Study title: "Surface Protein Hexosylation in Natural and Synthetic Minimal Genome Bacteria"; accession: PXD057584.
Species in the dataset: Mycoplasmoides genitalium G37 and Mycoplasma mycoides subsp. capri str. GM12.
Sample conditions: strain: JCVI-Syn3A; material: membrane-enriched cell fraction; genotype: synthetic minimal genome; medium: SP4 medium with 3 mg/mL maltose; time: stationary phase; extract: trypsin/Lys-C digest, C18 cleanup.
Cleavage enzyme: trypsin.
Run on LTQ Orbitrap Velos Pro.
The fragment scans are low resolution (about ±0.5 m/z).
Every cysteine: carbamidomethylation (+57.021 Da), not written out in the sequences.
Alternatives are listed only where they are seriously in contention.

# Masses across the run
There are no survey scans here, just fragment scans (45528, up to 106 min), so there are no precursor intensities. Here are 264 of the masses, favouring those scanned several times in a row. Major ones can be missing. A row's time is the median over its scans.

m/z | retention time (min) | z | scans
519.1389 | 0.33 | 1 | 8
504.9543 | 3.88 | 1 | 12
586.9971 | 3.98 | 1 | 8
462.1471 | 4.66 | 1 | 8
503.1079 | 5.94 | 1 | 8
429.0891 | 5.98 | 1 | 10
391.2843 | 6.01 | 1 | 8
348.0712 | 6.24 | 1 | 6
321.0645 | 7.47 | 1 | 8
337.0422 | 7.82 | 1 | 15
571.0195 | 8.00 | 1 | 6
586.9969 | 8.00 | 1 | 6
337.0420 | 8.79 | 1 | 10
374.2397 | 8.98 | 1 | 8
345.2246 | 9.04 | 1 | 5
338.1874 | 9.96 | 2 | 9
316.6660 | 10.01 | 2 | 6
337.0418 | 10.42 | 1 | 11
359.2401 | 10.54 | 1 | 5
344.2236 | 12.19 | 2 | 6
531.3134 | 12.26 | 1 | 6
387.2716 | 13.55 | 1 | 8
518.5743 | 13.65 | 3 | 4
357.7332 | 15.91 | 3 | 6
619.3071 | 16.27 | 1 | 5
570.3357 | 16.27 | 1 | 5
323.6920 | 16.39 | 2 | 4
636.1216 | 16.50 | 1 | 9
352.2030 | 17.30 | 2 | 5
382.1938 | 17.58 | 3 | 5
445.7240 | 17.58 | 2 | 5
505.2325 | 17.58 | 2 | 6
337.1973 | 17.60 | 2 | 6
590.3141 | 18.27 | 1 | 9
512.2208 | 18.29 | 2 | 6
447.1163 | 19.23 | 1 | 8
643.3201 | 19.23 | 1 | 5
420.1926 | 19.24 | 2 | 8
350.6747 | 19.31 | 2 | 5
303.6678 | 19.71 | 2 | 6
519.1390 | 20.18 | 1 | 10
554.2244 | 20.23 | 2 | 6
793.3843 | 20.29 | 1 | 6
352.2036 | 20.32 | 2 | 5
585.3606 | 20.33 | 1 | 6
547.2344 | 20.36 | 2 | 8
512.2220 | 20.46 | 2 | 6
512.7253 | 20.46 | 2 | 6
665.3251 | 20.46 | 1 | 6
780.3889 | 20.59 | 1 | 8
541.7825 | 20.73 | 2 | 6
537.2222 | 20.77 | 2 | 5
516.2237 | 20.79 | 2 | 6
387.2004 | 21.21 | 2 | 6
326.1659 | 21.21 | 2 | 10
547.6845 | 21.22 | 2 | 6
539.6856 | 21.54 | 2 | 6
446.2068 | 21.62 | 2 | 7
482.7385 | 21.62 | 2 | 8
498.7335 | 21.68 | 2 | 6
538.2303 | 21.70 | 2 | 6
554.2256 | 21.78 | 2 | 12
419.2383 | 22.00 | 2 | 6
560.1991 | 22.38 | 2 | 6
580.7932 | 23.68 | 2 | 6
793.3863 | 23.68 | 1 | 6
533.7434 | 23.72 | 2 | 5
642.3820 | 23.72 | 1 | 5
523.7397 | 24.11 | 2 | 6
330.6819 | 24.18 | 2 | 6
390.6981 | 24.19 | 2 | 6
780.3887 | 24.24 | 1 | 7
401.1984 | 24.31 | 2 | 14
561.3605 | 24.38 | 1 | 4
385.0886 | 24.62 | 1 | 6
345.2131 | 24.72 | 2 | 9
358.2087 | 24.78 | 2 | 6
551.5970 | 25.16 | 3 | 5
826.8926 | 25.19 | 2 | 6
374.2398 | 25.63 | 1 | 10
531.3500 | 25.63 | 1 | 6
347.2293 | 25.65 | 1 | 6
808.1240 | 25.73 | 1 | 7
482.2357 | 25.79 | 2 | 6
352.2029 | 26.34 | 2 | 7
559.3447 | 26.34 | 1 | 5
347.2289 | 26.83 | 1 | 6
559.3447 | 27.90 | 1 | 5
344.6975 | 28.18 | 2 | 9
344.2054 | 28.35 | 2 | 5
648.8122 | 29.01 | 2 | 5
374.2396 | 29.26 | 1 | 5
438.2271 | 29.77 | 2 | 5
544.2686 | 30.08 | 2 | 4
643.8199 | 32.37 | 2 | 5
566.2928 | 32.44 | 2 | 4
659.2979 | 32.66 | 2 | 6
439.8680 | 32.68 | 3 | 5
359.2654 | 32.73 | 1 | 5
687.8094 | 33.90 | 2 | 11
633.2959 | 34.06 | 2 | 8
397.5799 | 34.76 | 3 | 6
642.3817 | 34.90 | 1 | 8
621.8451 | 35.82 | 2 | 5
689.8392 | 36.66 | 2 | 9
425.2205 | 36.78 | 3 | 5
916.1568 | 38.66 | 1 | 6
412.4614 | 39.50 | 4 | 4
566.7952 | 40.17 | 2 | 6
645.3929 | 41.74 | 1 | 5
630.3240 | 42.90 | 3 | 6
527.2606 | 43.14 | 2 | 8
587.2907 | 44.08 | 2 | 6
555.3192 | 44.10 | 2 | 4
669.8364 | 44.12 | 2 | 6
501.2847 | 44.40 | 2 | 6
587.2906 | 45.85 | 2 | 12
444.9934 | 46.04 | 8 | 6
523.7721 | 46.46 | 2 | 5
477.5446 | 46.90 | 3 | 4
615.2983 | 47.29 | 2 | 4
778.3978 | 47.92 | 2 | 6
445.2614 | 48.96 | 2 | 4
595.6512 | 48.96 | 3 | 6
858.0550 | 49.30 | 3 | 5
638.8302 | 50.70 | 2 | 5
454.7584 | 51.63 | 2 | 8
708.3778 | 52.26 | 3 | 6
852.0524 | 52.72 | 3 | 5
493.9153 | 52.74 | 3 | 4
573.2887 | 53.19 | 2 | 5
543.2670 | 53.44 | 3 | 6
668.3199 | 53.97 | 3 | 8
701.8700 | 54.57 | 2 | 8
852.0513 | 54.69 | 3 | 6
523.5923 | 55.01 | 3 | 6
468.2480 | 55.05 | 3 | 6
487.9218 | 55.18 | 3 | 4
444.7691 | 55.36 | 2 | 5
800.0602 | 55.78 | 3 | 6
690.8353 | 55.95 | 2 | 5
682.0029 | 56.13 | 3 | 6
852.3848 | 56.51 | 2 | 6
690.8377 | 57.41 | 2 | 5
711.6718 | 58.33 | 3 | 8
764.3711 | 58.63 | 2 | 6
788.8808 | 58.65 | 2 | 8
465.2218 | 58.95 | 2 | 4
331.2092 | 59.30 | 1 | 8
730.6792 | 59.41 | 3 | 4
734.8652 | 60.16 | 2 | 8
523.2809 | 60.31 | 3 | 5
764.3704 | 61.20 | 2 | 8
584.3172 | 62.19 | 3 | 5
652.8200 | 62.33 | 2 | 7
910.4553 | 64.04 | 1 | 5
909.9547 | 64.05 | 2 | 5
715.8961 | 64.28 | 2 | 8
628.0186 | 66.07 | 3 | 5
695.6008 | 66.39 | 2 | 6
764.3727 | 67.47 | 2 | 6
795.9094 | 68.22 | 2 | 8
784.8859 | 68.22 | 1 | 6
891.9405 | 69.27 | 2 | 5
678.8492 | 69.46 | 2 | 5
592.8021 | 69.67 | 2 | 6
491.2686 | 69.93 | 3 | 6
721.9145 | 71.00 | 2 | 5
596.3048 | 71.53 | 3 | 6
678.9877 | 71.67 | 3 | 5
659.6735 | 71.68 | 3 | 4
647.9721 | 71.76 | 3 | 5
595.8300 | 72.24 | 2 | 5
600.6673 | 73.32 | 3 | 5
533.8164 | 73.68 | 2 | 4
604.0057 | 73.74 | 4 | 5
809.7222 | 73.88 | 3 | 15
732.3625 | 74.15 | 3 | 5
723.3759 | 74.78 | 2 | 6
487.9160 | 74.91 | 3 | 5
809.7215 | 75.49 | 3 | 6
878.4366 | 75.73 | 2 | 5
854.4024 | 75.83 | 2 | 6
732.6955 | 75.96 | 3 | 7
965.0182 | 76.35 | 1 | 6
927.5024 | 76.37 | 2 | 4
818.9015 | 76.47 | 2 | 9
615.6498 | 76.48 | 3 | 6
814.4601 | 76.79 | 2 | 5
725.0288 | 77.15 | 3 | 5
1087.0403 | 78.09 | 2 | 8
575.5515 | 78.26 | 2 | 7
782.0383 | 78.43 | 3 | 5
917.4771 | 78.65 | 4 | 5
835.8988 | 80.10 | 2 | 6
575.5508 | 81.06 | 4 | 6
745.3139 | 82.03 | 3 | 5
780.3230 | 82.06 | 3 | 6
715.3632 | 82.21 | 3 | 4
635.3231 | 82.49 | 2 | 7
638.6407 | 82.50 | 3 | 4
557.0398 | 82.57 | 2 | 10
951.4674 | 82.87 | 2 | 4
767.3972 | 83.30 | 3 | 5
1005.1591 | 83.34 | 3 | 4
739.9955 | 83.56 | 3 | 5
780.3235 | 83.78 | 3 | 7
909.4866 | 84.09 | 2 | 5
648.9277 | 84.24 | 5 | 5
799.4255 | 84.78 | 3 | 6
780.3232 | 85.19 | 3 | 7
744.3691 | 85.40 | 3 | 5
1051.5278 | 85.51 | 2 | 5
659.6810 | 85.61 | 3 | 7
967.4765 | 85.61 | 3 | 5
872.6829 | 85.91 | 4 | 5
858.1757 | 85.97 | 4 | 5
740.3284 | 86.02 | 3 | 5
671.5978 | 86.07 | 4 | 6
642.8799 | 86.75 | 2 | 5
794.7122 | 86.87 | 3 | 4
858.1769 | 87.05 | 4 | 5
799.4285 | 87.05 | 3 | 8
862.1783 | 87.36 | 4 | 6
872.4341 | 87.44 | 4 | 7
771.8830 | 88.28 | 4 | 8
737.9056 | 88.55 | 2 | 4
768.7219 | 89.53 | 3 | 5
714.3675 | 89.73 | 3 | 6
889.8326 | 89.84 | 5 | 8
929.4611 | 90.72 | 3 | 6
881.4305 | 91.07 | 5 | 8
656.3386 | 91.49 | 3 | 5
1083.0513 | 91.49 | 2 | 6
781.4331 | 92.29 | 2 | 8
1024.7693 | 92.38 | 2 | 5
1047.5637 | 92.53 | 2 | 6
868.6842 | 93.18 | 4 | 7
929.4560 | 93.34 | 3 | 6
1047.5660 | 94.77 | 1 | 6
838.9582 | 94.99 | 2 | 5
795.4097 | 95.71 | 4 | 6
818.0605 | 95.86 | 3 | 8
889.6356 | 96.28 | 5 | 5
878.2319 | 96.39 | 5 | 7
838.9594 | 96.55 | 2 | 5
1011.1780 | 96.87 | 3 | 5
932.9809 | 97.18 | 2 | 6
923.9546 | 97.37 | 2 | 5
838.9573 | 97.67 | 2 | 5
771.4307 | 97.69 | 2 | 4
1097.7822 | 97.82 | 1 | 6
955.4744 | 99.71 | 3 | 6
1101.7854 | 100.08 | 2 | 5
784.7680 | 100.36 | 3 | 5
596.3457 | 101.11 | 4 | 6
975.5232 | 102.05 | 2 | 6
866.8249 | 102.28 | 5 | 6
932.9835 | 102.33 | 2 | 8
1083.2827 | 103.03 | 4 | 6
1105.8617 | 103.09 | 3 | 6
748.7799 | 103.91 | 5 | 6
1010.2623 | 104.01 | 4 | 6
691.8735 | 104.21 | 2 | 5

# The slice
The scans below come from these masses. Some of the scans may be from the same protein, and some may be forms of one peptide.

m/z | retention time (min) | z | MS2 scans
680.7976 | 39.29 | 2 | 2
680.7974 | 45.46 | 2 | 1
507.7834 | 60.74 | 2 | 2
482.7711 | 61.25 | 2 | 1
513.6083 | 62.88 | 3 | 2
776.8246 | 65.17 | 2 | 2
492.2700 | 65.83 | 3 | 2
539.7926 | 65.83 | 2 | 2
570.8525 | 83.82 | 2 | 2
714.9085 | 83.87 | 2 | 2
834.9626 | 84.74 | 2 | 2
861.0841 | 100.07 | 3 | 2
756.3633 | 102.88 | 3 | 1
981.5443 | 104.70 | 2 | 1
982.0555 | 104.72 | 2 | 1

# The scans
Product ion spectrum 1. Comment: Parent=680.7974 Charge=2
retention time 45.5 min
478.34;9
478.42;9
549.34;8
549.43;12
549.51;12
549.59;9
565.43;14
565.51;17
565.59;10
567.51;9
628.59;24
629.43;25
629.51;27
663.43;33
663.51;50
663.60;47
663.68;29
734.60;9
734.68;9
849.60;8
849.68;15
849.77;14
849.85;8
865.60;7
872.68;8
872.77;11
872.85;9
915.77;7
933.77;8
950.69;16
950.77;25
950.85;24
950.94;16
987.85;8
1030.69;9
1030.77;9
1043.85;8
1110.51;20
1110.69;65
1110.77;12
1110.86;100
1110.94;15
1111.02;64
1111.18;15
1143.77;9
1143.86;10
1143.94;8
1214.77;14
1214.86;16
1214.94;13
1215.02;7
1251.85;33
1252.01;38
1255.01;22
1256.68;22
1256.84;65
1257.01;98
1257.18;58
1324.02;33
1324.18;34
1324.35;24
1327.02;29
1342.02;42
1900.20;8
Best candidate: SYCTDNAAM[Oxidation]IAK [0.90]
From: tRNA N6-adenosine threonylcarbamoyltransferase (tsaD, A0AAE2EIN6, Mycoplasma mycoides)
Assignments: y4 (478.42), y5 (549.43), y7 (734.68), y8 (849.68), y9 (950.77), y10 (1110.86), b9 (1030.77), b10 (1143.86), b11 (1214.86), y9-NH3 (933.77), y11-H2O++ (628.59), b8-H2O (865.60)

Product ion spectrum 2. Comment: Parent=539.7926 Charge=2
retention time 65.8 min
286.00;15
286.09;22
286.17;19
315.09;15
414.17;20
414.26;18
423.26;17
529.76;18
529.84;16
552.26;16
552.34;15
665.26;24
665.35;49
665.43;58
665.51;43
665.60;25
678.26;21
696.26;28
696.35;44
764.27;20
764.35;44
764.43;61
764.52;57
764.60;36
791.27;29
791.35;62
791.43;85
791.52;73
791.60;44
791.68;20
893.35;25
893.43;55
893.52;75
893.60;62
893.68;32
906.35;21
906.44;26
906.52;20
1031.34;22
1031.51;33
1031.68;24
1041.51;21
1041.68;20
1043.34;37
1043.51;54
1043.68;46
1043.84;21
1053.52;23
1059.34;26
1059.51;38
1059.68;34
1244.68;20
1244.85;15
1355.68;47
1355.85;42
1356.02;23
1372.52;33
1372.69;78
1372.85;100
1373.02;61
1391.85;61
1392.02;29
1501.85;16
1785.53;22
Best candidate: NAEVLEYIK [0.90]
From: YmdB-like family protein (TS59_0539, A0AAE2EI21, Mycoplasma mycoides)
Assignments: y3 (423.26), y4 (552.26), y5 (665.43), y6 (764.43), y7 (893.52), b3 (315.09), b4 (414.17)

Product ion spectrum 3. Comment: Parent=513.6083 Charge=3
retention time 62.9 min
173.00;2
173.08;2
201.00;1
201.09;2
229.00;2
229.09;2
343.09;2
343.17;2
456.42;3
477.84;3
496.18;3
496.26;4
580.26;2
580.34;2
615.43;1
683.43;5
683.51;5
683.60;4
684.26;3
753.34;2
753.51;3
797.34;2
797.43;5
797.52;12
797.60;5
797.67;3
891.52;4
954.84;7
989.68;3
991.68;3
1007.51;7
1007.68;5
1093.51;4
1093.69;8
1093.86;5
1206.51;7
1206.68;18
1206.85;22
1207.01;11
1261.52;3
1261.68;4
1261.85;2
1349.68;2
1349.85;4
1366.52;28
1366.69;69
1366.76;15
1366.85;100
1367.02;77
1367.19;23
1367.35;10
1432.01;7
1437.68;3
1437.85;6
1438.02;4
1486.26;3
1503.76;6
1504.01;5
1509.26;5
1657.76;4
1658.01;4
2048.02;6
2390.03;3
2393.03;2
Best candidate: TACINLIHNLNQK [0.85]
From: tRNA N6-adenosine threonylcarbamoyltransferase (tsaD, A0AAE2EIN6, Mycoplasma mycoides)
Assignments: y6 (753.51), y9 (1093.69), y10 (1206.85), y11 (1366.85), y11+++ (456.42), y12 (1437.85), b2 (173.00), y11-NH3 (1349.85)

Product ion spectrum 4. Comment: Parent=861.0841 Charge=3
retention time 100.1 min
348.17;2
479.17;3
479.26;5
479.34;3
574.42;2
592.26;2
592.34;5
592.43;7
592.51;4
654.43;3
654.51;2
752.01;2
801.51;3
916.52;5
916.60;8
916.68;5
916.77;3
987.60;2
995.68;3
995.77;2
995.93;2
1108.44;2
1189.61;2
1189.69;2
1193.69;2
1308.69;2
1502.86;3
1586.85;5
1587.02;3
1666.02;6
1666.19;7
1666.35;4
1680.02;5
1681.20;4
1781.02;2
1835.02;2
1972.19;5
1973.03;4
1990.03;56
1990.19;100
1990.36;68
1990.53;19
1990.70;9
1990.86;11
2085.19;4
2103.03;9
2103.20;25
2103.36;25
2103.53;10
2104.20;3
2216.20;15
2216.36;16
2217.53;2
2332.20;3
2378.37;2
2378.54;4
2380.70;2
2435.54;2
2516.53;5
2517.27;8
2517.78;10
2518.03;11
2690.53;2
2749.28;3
Best candidate: DSYLLPVLKDEDNYDFSYSGLK [0.99]
From: tRNA N6-adenosine threonylcarbamoyltransferase (tsaD, A0AAE2EIN6, Mycoplasma mycoides)
Assignments: y6 (654.43), y7 (801.51), y8 (916.60), y10 (1193.69), y11 (1308.69), y17 (1990.19), y17++ (995.68), y18 (2103.36), y19 (2216.36), b4 (479.26), b5 (592.43), b13 (1502.86), b13++ (752.01), b14 (1666.19), b15 (1781.02), y17-H2O (1972.19), y18-H2O (2085.19), y19 13C (2217.53)

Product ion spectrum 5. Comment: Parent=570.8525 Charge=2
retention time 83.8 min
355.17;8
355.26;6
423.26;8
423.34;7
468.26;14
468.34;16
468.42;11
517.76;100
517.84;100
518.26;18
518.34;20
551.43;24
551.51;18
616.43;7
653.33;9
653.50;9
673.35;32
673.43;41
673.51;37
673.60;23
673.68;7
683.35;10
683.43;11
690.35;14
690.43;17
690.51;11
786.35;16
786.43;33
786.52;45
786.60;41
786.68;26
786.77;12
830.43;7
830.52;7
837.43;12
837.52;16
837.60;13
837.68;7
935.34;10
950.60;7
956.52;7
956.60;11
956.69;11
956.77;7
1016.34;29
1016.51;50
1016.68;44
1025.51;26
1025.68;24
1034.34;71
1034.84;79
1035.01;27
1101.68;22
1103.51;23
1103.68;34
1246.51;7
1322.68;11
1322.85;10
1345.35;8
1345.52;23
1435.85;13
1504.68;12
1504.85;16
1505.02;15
Best candidate: SPGLIGSLIVGK [0.50]
From: tRNA N6-adenosine threonylcarbamoyltransferase (tsaD, A0AAE2EIN6, Mycoplasma mycoides), if the peptide is right
Assignments: y6 (616.43), y7 (673.43), y8 (786.52), y10 (956.60), b4 (355.17), b5 (468.34)

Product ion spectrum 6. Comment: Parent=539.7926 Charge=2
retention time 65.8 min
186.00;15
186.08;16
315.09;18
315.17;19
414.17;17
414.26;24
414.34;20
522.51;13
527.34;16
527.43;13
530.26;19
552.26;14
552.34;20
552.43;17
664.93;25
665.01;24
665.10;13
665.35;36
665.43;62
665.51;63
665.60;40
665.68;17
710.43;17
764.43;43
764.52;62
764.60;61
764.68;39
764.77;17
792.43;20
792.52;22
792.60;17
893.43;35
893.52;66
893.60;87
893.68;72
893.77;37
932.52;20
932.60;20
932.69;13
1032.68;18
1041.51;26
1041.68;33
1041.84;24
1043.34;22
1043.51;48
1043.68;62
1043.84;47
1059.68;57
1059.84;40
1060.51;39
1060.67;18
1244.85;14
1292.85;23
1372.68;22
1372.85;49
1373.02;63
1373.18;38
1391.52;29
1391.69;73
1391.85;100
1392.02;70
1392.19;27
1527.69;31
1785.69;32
The same precursor as scan 2 and at about the same time. Recurring here: scan 2's b3, b4, y4, y5, y6 and y7.
Best candidate: NAEVLEYIK [0.90]
From: YmdB-like family protein (TS59_0539, A0AAE2EI21, Mycoplasma mycoides)
Assignments: y4 (552.34), y5 (665.51), y6 (764.52), y7 (893.60), b2 (186.08), b3 (315.17), b4 (414.26), b5 (527.34), b8 (932.60)

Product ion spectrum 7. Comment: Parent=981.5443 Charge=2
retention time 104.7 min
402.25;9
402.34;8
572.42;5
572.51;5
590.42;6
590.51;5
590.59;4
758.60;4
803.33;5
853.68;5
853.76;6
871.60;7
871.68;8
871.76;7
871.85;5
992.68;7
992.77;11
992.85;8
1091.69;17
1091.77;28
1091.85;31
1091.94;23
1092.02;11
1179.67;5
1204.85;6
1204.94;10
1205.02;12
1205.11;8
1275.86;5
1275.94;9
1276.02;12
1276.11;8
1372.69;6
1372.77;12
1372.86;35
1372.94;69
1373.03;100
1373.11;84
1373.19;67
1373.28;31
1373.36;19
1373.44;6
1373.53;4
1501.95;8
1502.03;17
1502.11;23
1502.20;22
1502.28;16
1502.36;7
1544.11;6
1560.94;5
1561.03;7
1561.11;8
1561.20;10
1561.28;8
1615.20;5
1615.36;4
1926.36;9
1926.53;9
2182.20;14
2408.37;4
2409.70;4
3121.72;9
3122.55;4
Best candidate: FSLIEPAIVDTNLLSTTK [0.90]
From: Short chain dehydrogenase family protein (TS59_0333, A0AAE2EJE6, Mycoplasma mycoides)
Assignments: y9 (992.77), y10 (1091.85), y11 (1205.02), y12 (1276.02), y13 (1373.03), y14 (1502.11), y15 (1615.20), b5 (590.42), b8 (871.68), b5-H2O (572.42), b8-H2O (853.76)

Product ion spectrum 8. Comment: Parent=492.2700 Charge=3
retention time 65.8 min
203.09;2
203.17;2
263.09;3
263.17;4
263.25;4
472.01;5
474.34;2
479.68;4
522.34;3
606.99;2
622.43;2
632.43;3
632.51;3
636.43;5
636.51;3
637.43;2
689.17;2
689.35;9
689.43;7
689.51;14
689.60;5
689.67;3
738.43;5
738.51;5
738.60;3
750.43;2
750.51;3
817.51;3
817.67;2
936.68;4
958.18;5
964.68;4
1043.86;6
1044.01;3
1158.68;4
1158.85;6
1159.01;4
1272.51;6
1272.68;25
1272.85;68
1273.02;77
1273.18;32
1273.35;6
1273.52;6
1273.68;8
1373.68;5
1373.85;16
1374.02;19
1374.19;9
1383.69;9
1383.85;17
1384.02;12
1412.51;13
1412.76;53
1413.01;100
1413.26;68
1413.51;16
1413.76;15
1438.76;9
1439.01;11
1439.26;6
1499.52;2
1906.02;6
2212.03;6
Best candidate: TTNDLLKPLNMSK [0.90]
From: YmdB-like family protein (TS59_0539, A0AAE2EI21, Mycoplasma mycoides)
Assignments: y6 (689.51), y7 (817.51), y9 (1043.86), y9++ (522.34), y10 (1158.85), y11 (1273.02), y12 (1374.02), b2 (203.09)

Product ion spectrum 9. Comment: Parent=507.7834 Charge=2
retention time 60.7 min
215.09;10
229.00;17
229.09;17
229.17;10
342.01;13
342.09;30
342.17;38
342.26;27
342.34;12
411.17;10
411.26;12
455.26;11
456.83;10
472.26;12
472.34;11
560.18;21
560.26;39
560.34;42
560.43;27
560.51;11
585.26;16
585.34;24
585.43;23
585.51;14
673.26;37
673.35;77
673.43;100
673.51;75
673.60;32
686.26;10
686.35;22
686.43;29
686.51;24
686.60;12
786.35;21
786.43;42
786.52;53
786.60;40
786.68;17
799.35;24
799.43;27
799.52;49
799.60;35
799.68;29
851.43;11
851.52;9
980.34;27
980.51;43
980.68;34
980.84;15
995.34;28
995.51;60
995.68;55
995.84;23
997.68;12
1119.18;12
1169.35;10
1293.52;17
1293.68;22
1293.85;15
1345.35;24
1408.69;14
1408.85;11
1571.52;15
Best candidate: NNLLDNALK [0.90]
From: Uncharacterized protein (TS59_0714, A0AAE2EIU9, Mycoplasma mycoides)
Assignments: y5 (560.34), y6 (673.43), y7 (786.52), b2 (229.09), b3 (342.17), b4 (455.26), b8-NH3 (851.43)

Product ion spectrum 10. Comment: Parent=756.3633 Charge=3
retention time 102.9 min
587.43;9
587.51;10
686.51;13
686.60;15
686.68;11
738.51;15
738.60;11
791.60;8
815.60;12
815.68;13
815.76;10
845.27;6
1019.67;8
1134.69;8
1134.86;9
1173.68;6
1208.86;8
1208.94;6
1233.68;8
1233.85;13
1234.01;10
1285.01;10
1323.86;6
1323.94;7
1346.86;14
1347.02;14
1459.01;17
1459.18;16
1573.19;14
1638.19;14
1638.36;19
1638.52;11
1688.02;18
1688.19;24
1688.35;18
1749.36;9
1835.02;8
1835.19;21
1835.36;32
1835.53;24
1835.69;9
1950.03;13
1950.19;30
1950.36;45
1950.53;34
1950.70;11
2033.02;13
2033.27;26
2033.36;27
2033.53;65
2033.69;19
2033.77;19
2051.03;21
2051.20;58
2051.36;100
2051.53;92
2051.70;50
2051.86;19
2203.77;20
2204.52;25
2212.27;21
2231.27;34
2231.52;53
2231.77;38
Best candidate: TN[Deamidated]TDFDILLVDFHAESTAEK [0.30]
From: YmdB-like family protein (TS59_0539, A0AAE2EI21, Mycoplasma mycoides), if the peptide is right
Assignments: y9 (1019.67), y10 (1134.86), y11 (1233.85), y12 (1346.86), y14 (1573.19), y15 (1688.19), y16 (1835.36), y17 (1950.36), y18 (2051.36), y18-H2O (2033.27), b7-NH3 (791.60)

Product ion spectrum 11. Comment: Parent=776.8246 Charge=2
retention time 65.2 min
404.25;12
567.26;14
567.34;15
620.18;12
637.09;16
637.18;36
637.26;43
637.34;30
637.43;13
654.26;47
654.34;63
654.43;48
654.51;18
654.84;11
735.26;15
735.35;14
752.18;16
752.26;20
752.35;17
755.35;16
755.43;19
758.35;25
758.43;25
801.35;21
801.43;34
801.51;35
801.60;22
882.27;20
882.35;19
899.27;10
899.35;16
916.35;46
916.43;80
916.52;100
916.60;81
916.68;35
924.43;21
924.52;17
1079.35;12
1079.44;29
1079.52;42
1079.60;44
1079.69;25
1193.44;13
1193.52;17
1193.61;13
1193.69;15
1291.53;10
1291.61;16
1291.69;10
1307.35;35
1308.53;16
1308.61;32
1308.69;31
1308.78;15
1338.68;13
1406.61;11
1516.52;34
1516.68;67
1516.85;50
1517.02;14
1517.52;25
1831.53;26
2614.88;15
Relative to scan 4, the neutral mass is about 1028.60 Da lighter. Recurring here: that scan's y6, y7, y8, y10 and y11. Shifted by that mass: scan 4's b14 to 637.26 (b5 here), b15 to 752.26 (b6 here).
Best candidate: DEDNYDFSYSGLK [0.99]
From: tRNA N6-adenosine threonylcarbamoyltransferase (tsaD, A0AAE2EIN6, Mycoplasma mycoides)
Assignments: y4 (404.25), y5 (567.34), y6 (654.34), y7 (801.51), y8 (916.52), y9 (1079.60), y10 (1193.52), y11 (1308.61), y11++ (654.84), b5 (637.26), b6 (752.26), b7 (899.35), b12 (1406.61), y11-NH3 (1291.61), b5-NH3 (620.18), b6-NH3 (735.26), b7-NH3 (882.27)

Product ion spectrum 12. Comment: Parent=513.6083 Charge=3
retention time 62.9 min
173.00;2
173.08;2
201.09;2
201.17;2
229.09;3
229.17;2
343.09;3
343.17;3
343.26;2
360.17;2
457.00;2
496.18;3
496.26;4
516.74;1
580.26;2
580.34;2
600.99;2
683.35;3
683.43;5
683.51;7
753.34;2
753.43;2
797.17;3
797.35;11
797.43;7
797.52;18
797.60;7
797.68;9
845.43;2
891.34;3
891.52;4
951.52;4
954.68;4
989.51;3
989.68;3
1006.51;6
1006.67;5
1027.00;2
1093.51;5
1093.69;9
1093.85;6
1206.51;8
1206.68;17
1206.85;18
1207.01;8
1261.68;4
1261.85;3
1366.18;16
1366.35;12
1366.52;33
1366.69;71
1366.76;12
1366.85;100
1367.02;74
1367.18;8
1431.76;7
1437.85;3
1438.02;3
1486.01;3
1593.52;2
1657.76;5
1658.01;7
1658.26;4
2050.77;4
The same precursor as scan 3 and at about the same time. Shared peaks include scan 3's b2, y6, y9, y10, y11 and y12.
Best candidate: TACINLIHNLNQK [0.90]
From: tRNA N6-adenosine threonylcarbamoyltransferase (tsaD, A0AAE2EIN6, Mycoplasma mycoides)
Assignments: y6 (753.34), y9 (1093.69), y10 (1206.85), y11 (1366.85), y12 (1437.85), b2 (173.00)

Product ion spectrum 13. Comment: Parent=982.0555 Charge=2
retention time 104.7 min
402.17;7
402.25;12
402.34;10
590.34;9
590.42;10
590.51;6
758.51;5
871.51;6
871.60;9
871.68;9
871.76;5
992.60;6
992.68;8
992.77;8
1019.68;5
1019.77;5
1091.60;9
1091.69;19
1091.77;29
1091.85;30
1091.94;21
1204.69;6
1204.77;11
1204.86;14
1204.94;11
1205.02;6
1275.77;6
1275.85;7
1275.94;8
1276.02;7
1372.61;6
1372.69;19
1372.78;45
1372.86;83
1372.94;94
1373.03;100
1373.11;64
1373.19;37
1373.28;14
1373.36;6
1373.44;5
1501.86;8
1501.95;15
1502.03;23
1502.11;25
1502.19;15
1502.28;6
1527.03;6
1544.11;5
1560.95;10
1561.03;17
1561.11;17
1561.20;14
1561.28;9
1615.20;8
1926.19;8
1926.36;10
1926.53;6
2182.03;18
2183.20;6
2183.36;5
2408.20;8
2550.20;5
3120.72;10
Best candidate: FSLIEPAIVDTNLLSTTK with an M+1 precursor [0.75]
From: Short chain dehydrogenase family protein (TS59_0333, A0AAE2EJE6, Mycoplasma mycoides), if the peptide is right
Assignments: y9 (992.68), y10 (1091.85), y11 (1204.86), y12 (1275.94), y13 (1373.03), y14 (1502.11), y15 (1615.20), b5 (590.42), b7 (758.51), b8 (871.60), b14 (1527.03)

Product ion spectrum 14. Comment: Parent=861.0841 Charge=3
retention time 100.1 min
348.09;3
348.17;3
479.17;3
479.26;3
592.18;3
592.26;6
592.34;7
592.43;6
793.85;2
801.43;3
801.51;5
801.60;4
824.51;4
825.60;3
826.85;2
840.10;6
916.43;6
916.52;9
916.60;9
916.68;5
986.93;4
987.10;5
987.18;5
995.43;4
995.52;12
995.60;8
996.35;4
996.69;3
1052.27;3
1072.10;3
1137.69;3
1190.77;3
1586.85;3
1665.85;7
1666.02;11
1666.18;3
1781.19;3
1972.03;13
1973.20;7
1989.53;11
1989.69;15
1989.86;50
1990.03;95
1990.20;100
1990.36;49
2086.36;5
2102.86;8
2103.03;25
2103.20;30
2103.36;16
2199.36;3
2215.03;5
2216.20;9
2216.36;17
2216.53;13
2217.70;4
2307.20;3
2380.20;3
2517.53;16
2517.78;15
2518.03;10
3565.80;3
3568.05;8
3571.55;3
The same precursor as scan 4 and at about the same time. Shared peaks include scan 4's b5, b14, y7, y8, y17, y17++, y18 and y19.
Best candidate: DSYLLPVLKDEDNYDFSYSGLK [0.60]
From: tRNA N6-adenosine threonylcarbamoyltransferase (tsaD, A0AAE2EIN6, Mycoplasma mycoides), if the peptide is right
Assignments: y7 (801.51), y8 (916.52), y17 (1990.20), y17++ (995.52), y18 (2103.20), y18++ (1052.27), y19 (2216.36), y20+++ (793.85), b4 (479.26), b5 (592.34), b14 (1666.02), y17-H2O (1972.03), b3-H2O (348.09), b14-H2O++ (824.51), y17-H2O 13C (1973.20)

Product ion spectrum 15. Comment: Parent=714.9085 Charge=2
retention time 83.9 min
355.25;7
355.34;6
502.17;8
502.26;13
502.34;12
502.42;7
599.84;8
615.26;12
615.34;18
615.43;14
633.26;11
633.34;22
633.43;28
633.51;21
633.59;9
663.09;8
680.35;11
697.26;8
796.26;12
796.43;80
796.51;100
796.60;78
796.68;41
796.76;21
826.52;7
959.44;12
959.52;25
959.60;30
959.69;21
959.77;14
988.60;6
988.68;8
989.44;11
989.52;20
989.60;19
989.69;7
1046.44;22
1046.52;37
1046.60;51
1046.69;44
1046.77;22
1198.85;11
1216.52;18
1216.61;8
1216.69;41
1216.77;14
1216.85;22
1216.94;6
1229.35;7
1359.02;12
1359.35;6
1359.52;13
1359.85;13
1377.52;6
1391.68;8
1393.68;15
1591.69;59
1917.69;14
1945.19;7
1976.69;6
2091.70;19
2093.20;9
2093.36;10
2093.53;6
Best candidate: VLGLSYPGGPILDK [0.90]
From: tRNA N6-adenosine threonylcarbamoyltransferase (tsaD, A0AAE2EIN6, Mycoplasma mycoides)
Assignments: y8 (796.51), y9 (959.60), y10 (1046.60), y12 (1216.69), b6 (633.43), y12-H2O (1198.85), y12-H2O++ (599.84), b6-H2O (615.34), b9-H2O (826.52), a4 (355.25)

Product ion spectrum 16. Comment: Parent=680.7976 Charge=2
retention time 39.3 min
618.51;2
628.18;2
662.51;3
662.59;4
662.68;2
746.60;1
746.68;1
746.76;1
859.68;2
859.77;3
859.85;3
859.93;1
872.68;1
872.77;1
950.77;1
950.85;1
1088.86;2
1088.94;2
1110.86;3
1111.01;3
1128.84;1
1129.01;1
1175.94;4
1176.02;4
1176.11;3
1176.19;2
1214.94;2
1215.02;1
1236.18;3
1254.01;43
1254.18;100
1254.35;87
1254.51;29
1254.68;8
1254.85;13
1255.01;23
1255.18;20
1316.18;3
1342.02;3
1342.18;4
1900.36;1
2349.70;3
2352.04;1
Best candidate: SYCTDNAAM[Oxidation]IAK [0.35]
From: tRNA N6-adenosine threonylcarbamoyltransferase (tsaD, A0AAE2EIN6, Mycoplasma mycoides), if the peptide is right
Assignments: no assignments

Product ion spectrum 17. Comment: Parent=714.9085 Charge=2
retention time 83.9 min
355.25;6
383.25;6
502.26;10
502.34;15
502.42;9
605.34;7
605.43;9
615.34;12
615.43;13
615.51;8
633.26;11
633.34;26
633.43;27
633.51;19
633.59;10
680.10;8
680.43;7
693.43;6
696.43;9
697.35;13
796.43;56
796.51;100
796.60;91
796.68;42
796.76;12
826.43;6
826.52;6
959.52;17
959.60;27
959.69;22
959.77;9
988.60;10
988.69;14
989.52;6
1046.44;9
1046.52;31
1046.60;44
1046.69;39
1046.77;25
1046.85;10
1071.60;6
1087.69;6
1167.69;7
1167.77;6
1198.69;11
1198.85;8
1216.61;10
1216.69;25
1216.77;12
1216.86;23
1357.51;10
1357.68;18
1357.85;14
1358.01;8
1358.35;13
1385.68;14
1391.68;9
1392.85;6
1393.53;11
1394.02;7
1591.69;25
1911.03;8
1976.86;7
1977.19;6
Same precursor as scan 15 and at about the same time. Shared peaks include scan 15's b6, y8, y9, y10 and y12.
Best candidate: VLGLSYPGGPILDK [0.90]
From: tRNA N6-adenosine threonylcarbamoyltransferase (tsaD, A0AAE2EIN6, Mycoplasma mycoides)
Assignments: y8 (796.51), y9 (959.60), y10 (1046.60), y12 (1216.69), b4 (383.25), b6 (633.43), b12 (1167.69), y12-H2O (1198.69), b6-H2O (615.43), b9-H2O (826.43), a4 (355.25), a6 (605.43)

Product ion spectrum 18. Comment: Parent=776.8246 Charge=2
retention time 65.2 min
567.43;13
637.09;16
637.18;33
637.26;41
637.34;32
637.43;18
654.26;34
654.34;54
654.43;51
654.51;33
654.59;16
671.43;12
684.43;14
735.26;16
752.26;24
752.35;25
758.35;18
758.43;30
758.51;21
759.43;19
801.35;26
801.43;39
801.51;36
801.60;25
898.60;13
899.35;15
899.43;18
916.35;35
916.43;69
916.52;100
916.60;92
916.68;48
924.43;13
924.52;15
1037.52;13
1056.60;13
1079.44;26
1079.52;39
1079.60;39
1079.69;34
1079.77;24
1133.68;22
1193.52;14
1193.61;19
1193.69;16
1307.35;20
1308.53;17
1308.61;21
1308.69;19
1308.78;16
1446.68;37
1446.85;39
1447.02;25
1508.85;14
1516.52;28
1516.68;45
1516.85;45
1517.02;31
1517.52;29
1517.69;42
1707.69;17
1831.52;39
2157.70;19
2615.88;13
The same precursor as scan 11 and at about the same time. The peaks in common include that scan's b7, y5, y6, y7, y8, y9, y10 and y11.
Best candidate: DEDNYDFSYSGLK [0.99]
From: tRNA N6-adenosine threonylcarbamoyltransferase (tsaD, A0AAE2EIN6, Mycoplasma mycoides)
Assignments: y5 (567.43), y6 (654.34), y7 (801.43), y8 (916.52), y9 (1079.52), y10 (1193.61), y11 (1308.61), b5 (637.26), b6 (752.35), b7 (899.43), y8-H2O (898.60), b6-NH3 (735.26)

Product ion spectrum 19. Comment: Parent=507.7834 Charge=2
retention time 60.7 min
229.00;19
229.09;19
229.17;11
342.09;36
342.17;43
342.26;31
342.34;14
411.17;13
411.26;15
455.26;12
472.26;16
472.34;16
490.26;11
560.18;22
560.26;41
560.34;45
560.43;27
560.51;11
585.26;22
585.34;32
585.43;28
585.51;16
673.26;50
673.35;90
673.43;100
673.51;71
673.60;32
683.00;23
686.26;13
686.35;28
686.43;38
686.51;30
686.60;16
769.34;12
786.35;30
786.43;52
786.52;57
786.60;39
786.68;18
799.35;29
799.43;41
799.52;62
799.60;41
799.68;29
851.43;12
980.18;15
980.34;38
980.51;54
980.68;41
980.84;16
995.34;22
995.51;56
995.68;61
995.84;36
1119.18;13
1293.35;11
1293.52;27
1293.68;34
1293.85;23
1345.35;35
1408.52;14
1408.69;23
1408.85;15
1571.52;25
The same precursor as scan 9 and at about the same time. Shared peaks include that scan's b2, b3, b4, y5, y6 and y7.
Best candidate: NNLLDNALK [0.90]
From: Uncharacterized protein (TS59_0714, A0AAE2EIU9, Mycoplasma mycoides)
Assignments: y5 (560.34), y6 (673.43), y7 (786.52), b2 (229.09), b3 (342.17), b4 (455.26), b8-NH3 (851.43)

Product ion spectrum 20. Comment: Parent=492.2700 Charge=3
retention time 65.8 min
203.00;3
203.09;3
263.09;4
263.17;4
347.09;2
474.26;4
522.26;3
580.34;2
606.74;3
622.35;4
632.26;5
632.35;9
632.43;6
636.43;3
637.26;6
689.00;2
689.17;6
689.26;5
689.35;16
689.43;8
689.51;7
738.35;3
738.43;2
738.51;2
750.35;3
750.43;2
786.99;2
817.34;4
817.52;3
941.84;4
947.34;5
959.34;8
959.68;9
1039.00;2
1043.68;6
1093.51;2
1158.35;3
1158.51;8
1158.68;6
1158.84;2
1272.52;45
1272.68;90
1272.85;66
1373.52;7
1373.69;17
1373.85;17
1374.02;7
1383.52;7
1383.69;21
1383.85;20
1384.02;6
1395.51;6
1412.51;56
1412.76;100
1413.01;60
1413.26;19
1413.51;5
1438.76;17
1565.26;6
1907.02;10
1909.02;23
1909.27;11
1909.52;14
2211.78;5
The same precursor as scan 8 and at about the same time. Recurring here: scan 8's b2, y6, y7, y9, y9++, y10, y11 and y12.
Best candidate: TTNDLLKPLNMSK [0.90]
From: YmdB-like family protein (TS59_0539, A0AAE2EI21, Mycoplasma mycoides)
Assignments: y6 (689.35), y7 (817.34), y9 (1043.68), y9++ (522.26), y10 (1158.51), y11 (1272.68), y11++ (637.26), y12 (1373.85), b2 (203.00), b10-NH3 (1093.51)

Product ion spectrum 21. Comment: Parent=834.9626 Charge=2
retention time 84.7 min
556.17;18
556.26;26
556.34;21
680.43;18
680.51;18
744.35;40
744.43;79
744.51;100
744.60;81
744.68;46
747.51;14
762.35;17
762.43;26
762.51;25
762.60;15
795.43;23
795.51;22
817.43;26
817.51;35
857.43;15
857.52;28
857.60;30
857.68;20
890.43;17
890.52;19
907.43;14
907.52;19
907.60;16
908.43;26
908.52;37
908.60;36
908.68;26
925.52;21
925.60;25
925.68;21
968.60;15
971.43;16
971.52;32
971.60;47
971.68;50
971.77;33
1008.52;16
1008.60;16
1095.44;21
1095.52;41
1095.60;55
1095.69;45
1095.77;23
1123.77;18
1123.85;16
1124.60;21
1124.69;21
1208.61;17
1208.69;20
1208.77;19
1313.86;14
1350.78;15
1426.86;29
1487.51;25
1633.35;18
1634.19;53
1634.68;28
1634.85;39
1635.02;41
Best candidate: EILDNLNLPNTITAK [0.90]
From: Short chain dehydrogenase family protein (TS59_0333, A0AAE2EJE6, Mycoplasma mycoides)
Assignments: y7 (744.51), y8 (857.60), y9 (971.68), y12 (1313.86), y13 (1426.86), b8 (925.60), b12 (1350.78), b6-H2O (680.43), b7-NH3 (795.43), b8-H2O (907.52), b8-NH3 (908.68)

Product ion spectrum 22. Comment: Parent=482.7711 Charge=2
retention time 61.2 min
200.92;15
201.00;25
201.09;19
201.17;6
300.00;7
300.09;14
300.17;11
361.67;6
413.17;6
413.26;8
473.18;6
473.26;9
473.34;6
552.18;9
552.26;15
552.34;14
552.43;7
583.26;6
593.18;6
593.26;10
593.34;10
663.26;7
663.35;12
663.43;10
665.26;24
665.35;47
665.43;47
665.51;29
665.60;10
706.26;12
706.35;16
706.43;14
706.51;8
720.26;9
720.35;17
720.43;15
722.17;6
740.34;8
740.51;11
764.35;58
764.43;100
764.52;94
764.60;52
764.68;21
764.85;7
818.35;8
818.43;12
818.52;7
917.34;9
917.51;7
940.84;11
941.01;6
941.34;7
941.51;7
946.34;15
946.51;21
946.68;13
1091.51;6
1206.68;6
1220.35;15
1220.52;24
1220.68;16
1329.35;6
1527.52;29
Relative to scan 2, the neutral mass is about 114.04 Da lighter. Shared peaks include scan 2's y4, y5 and y6. Moved by the same mass: scan 2's b3 to 201.00 (b2 here), b4 to 300.09 (b3 here).
Best candidate: AEVLEYIK [0.95]
From: YmdB-like family protein (TS59_0539, A0AAE2EI21, Mycoplasma mycoides)
Assignments: y4 (552.26), y5 (665.35), y6 (764.43), b2 (201.00), b3 (300.09), b4 (413.26), b7 (818.43)

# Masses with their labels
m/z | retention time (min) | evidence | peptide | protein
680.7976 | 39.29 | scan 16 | SYCTDNAAM[Oxidation]IAK (only a guess) | tsaD, if the peptide is right
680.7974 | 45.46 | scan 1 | SYCTDNAAM[Oxidation]IAK | tsaD
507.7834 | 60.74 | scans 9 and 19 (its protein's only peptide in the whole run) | NNLLDNALK | Uncharacterized protein (A0AAE2EIU9) (rests on one peptide)
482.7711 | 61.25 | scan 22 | AEVLEYIK | YmdB-like family protein (A0AAE2EI21)
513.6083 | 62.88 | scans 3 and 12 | TACINLIHNLNQK | tsaD
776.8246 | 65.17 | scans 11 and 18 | DEDNYDFSYSGLK | tsaD
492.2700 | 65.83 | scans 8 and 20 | TTNDLLKPLNMSK | YmdB-like family protein (A0AAE2EI21)
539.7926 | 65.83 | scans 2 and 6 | NAEVLEYIK | YmdB-like family protein (A0AAE2EI21)
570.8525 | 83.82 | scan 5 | SPGLIGSLIVGK (uncertain) | tsaD, if the peptide is right
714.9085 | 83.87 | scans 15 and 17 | VLGLSYPGGPILDK | tsaD
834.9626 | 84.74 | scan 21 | EILDNLNLPNTITAK | Short chain dehydrogenase family protein (A0AAE2EJE6)
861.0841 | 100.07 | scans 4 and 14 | DSYLLPVLKDEDNYDFSYSGLK | tsaD
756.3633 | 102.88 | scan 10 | TN[Deamidated]TDFDILLVDFHAESTAEK (only a guess) | YmdB-like family protein (A0AAE2EI21), if the peptide is right
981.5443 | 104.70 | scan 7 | FSLIEPAIVDTNLLSTTK | Short chain dehydrogenase family protein (A0AAE2EJE6)
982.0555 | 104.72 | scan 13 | FSLIEPAIVDTNLLSTTK with an M+1 precursor (uncertain) | Short chain dehydrogenase family protein (A0AAE2EJE6), if the peptide is right

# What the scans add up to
- Scans 1, 3, 4, 11, 12, 15, 17 and 18: 5 peptides of tRNA N6-adenosine threonylcarbamoyltransferase (tsaD, A0AAE2EIN6, Mycoplasma mycoides). These scans cover residues 170-183, 191-225 and 296-307 of its 319 residues. Scans 5, 14 and 16 may belong here too.
- Scans 2, 6, 8, 20 and 22: 3 peptides of YmdB-like family protein (TS59_0539, A0AAE2EI21, Mycoplasma mycoides). These scans cover residues 72-93 of its 257 residues. Scan 10 may belong here too.
- Scans 7 and 21: 2 peptides of Short chain dehydrogenase family protein (TS59_0333, A0AAE2EJE6, Mycoplasma mycoides). These scans cover residues 37-51 and 166-183 of its 235 residues. Scan 13 may belong here too.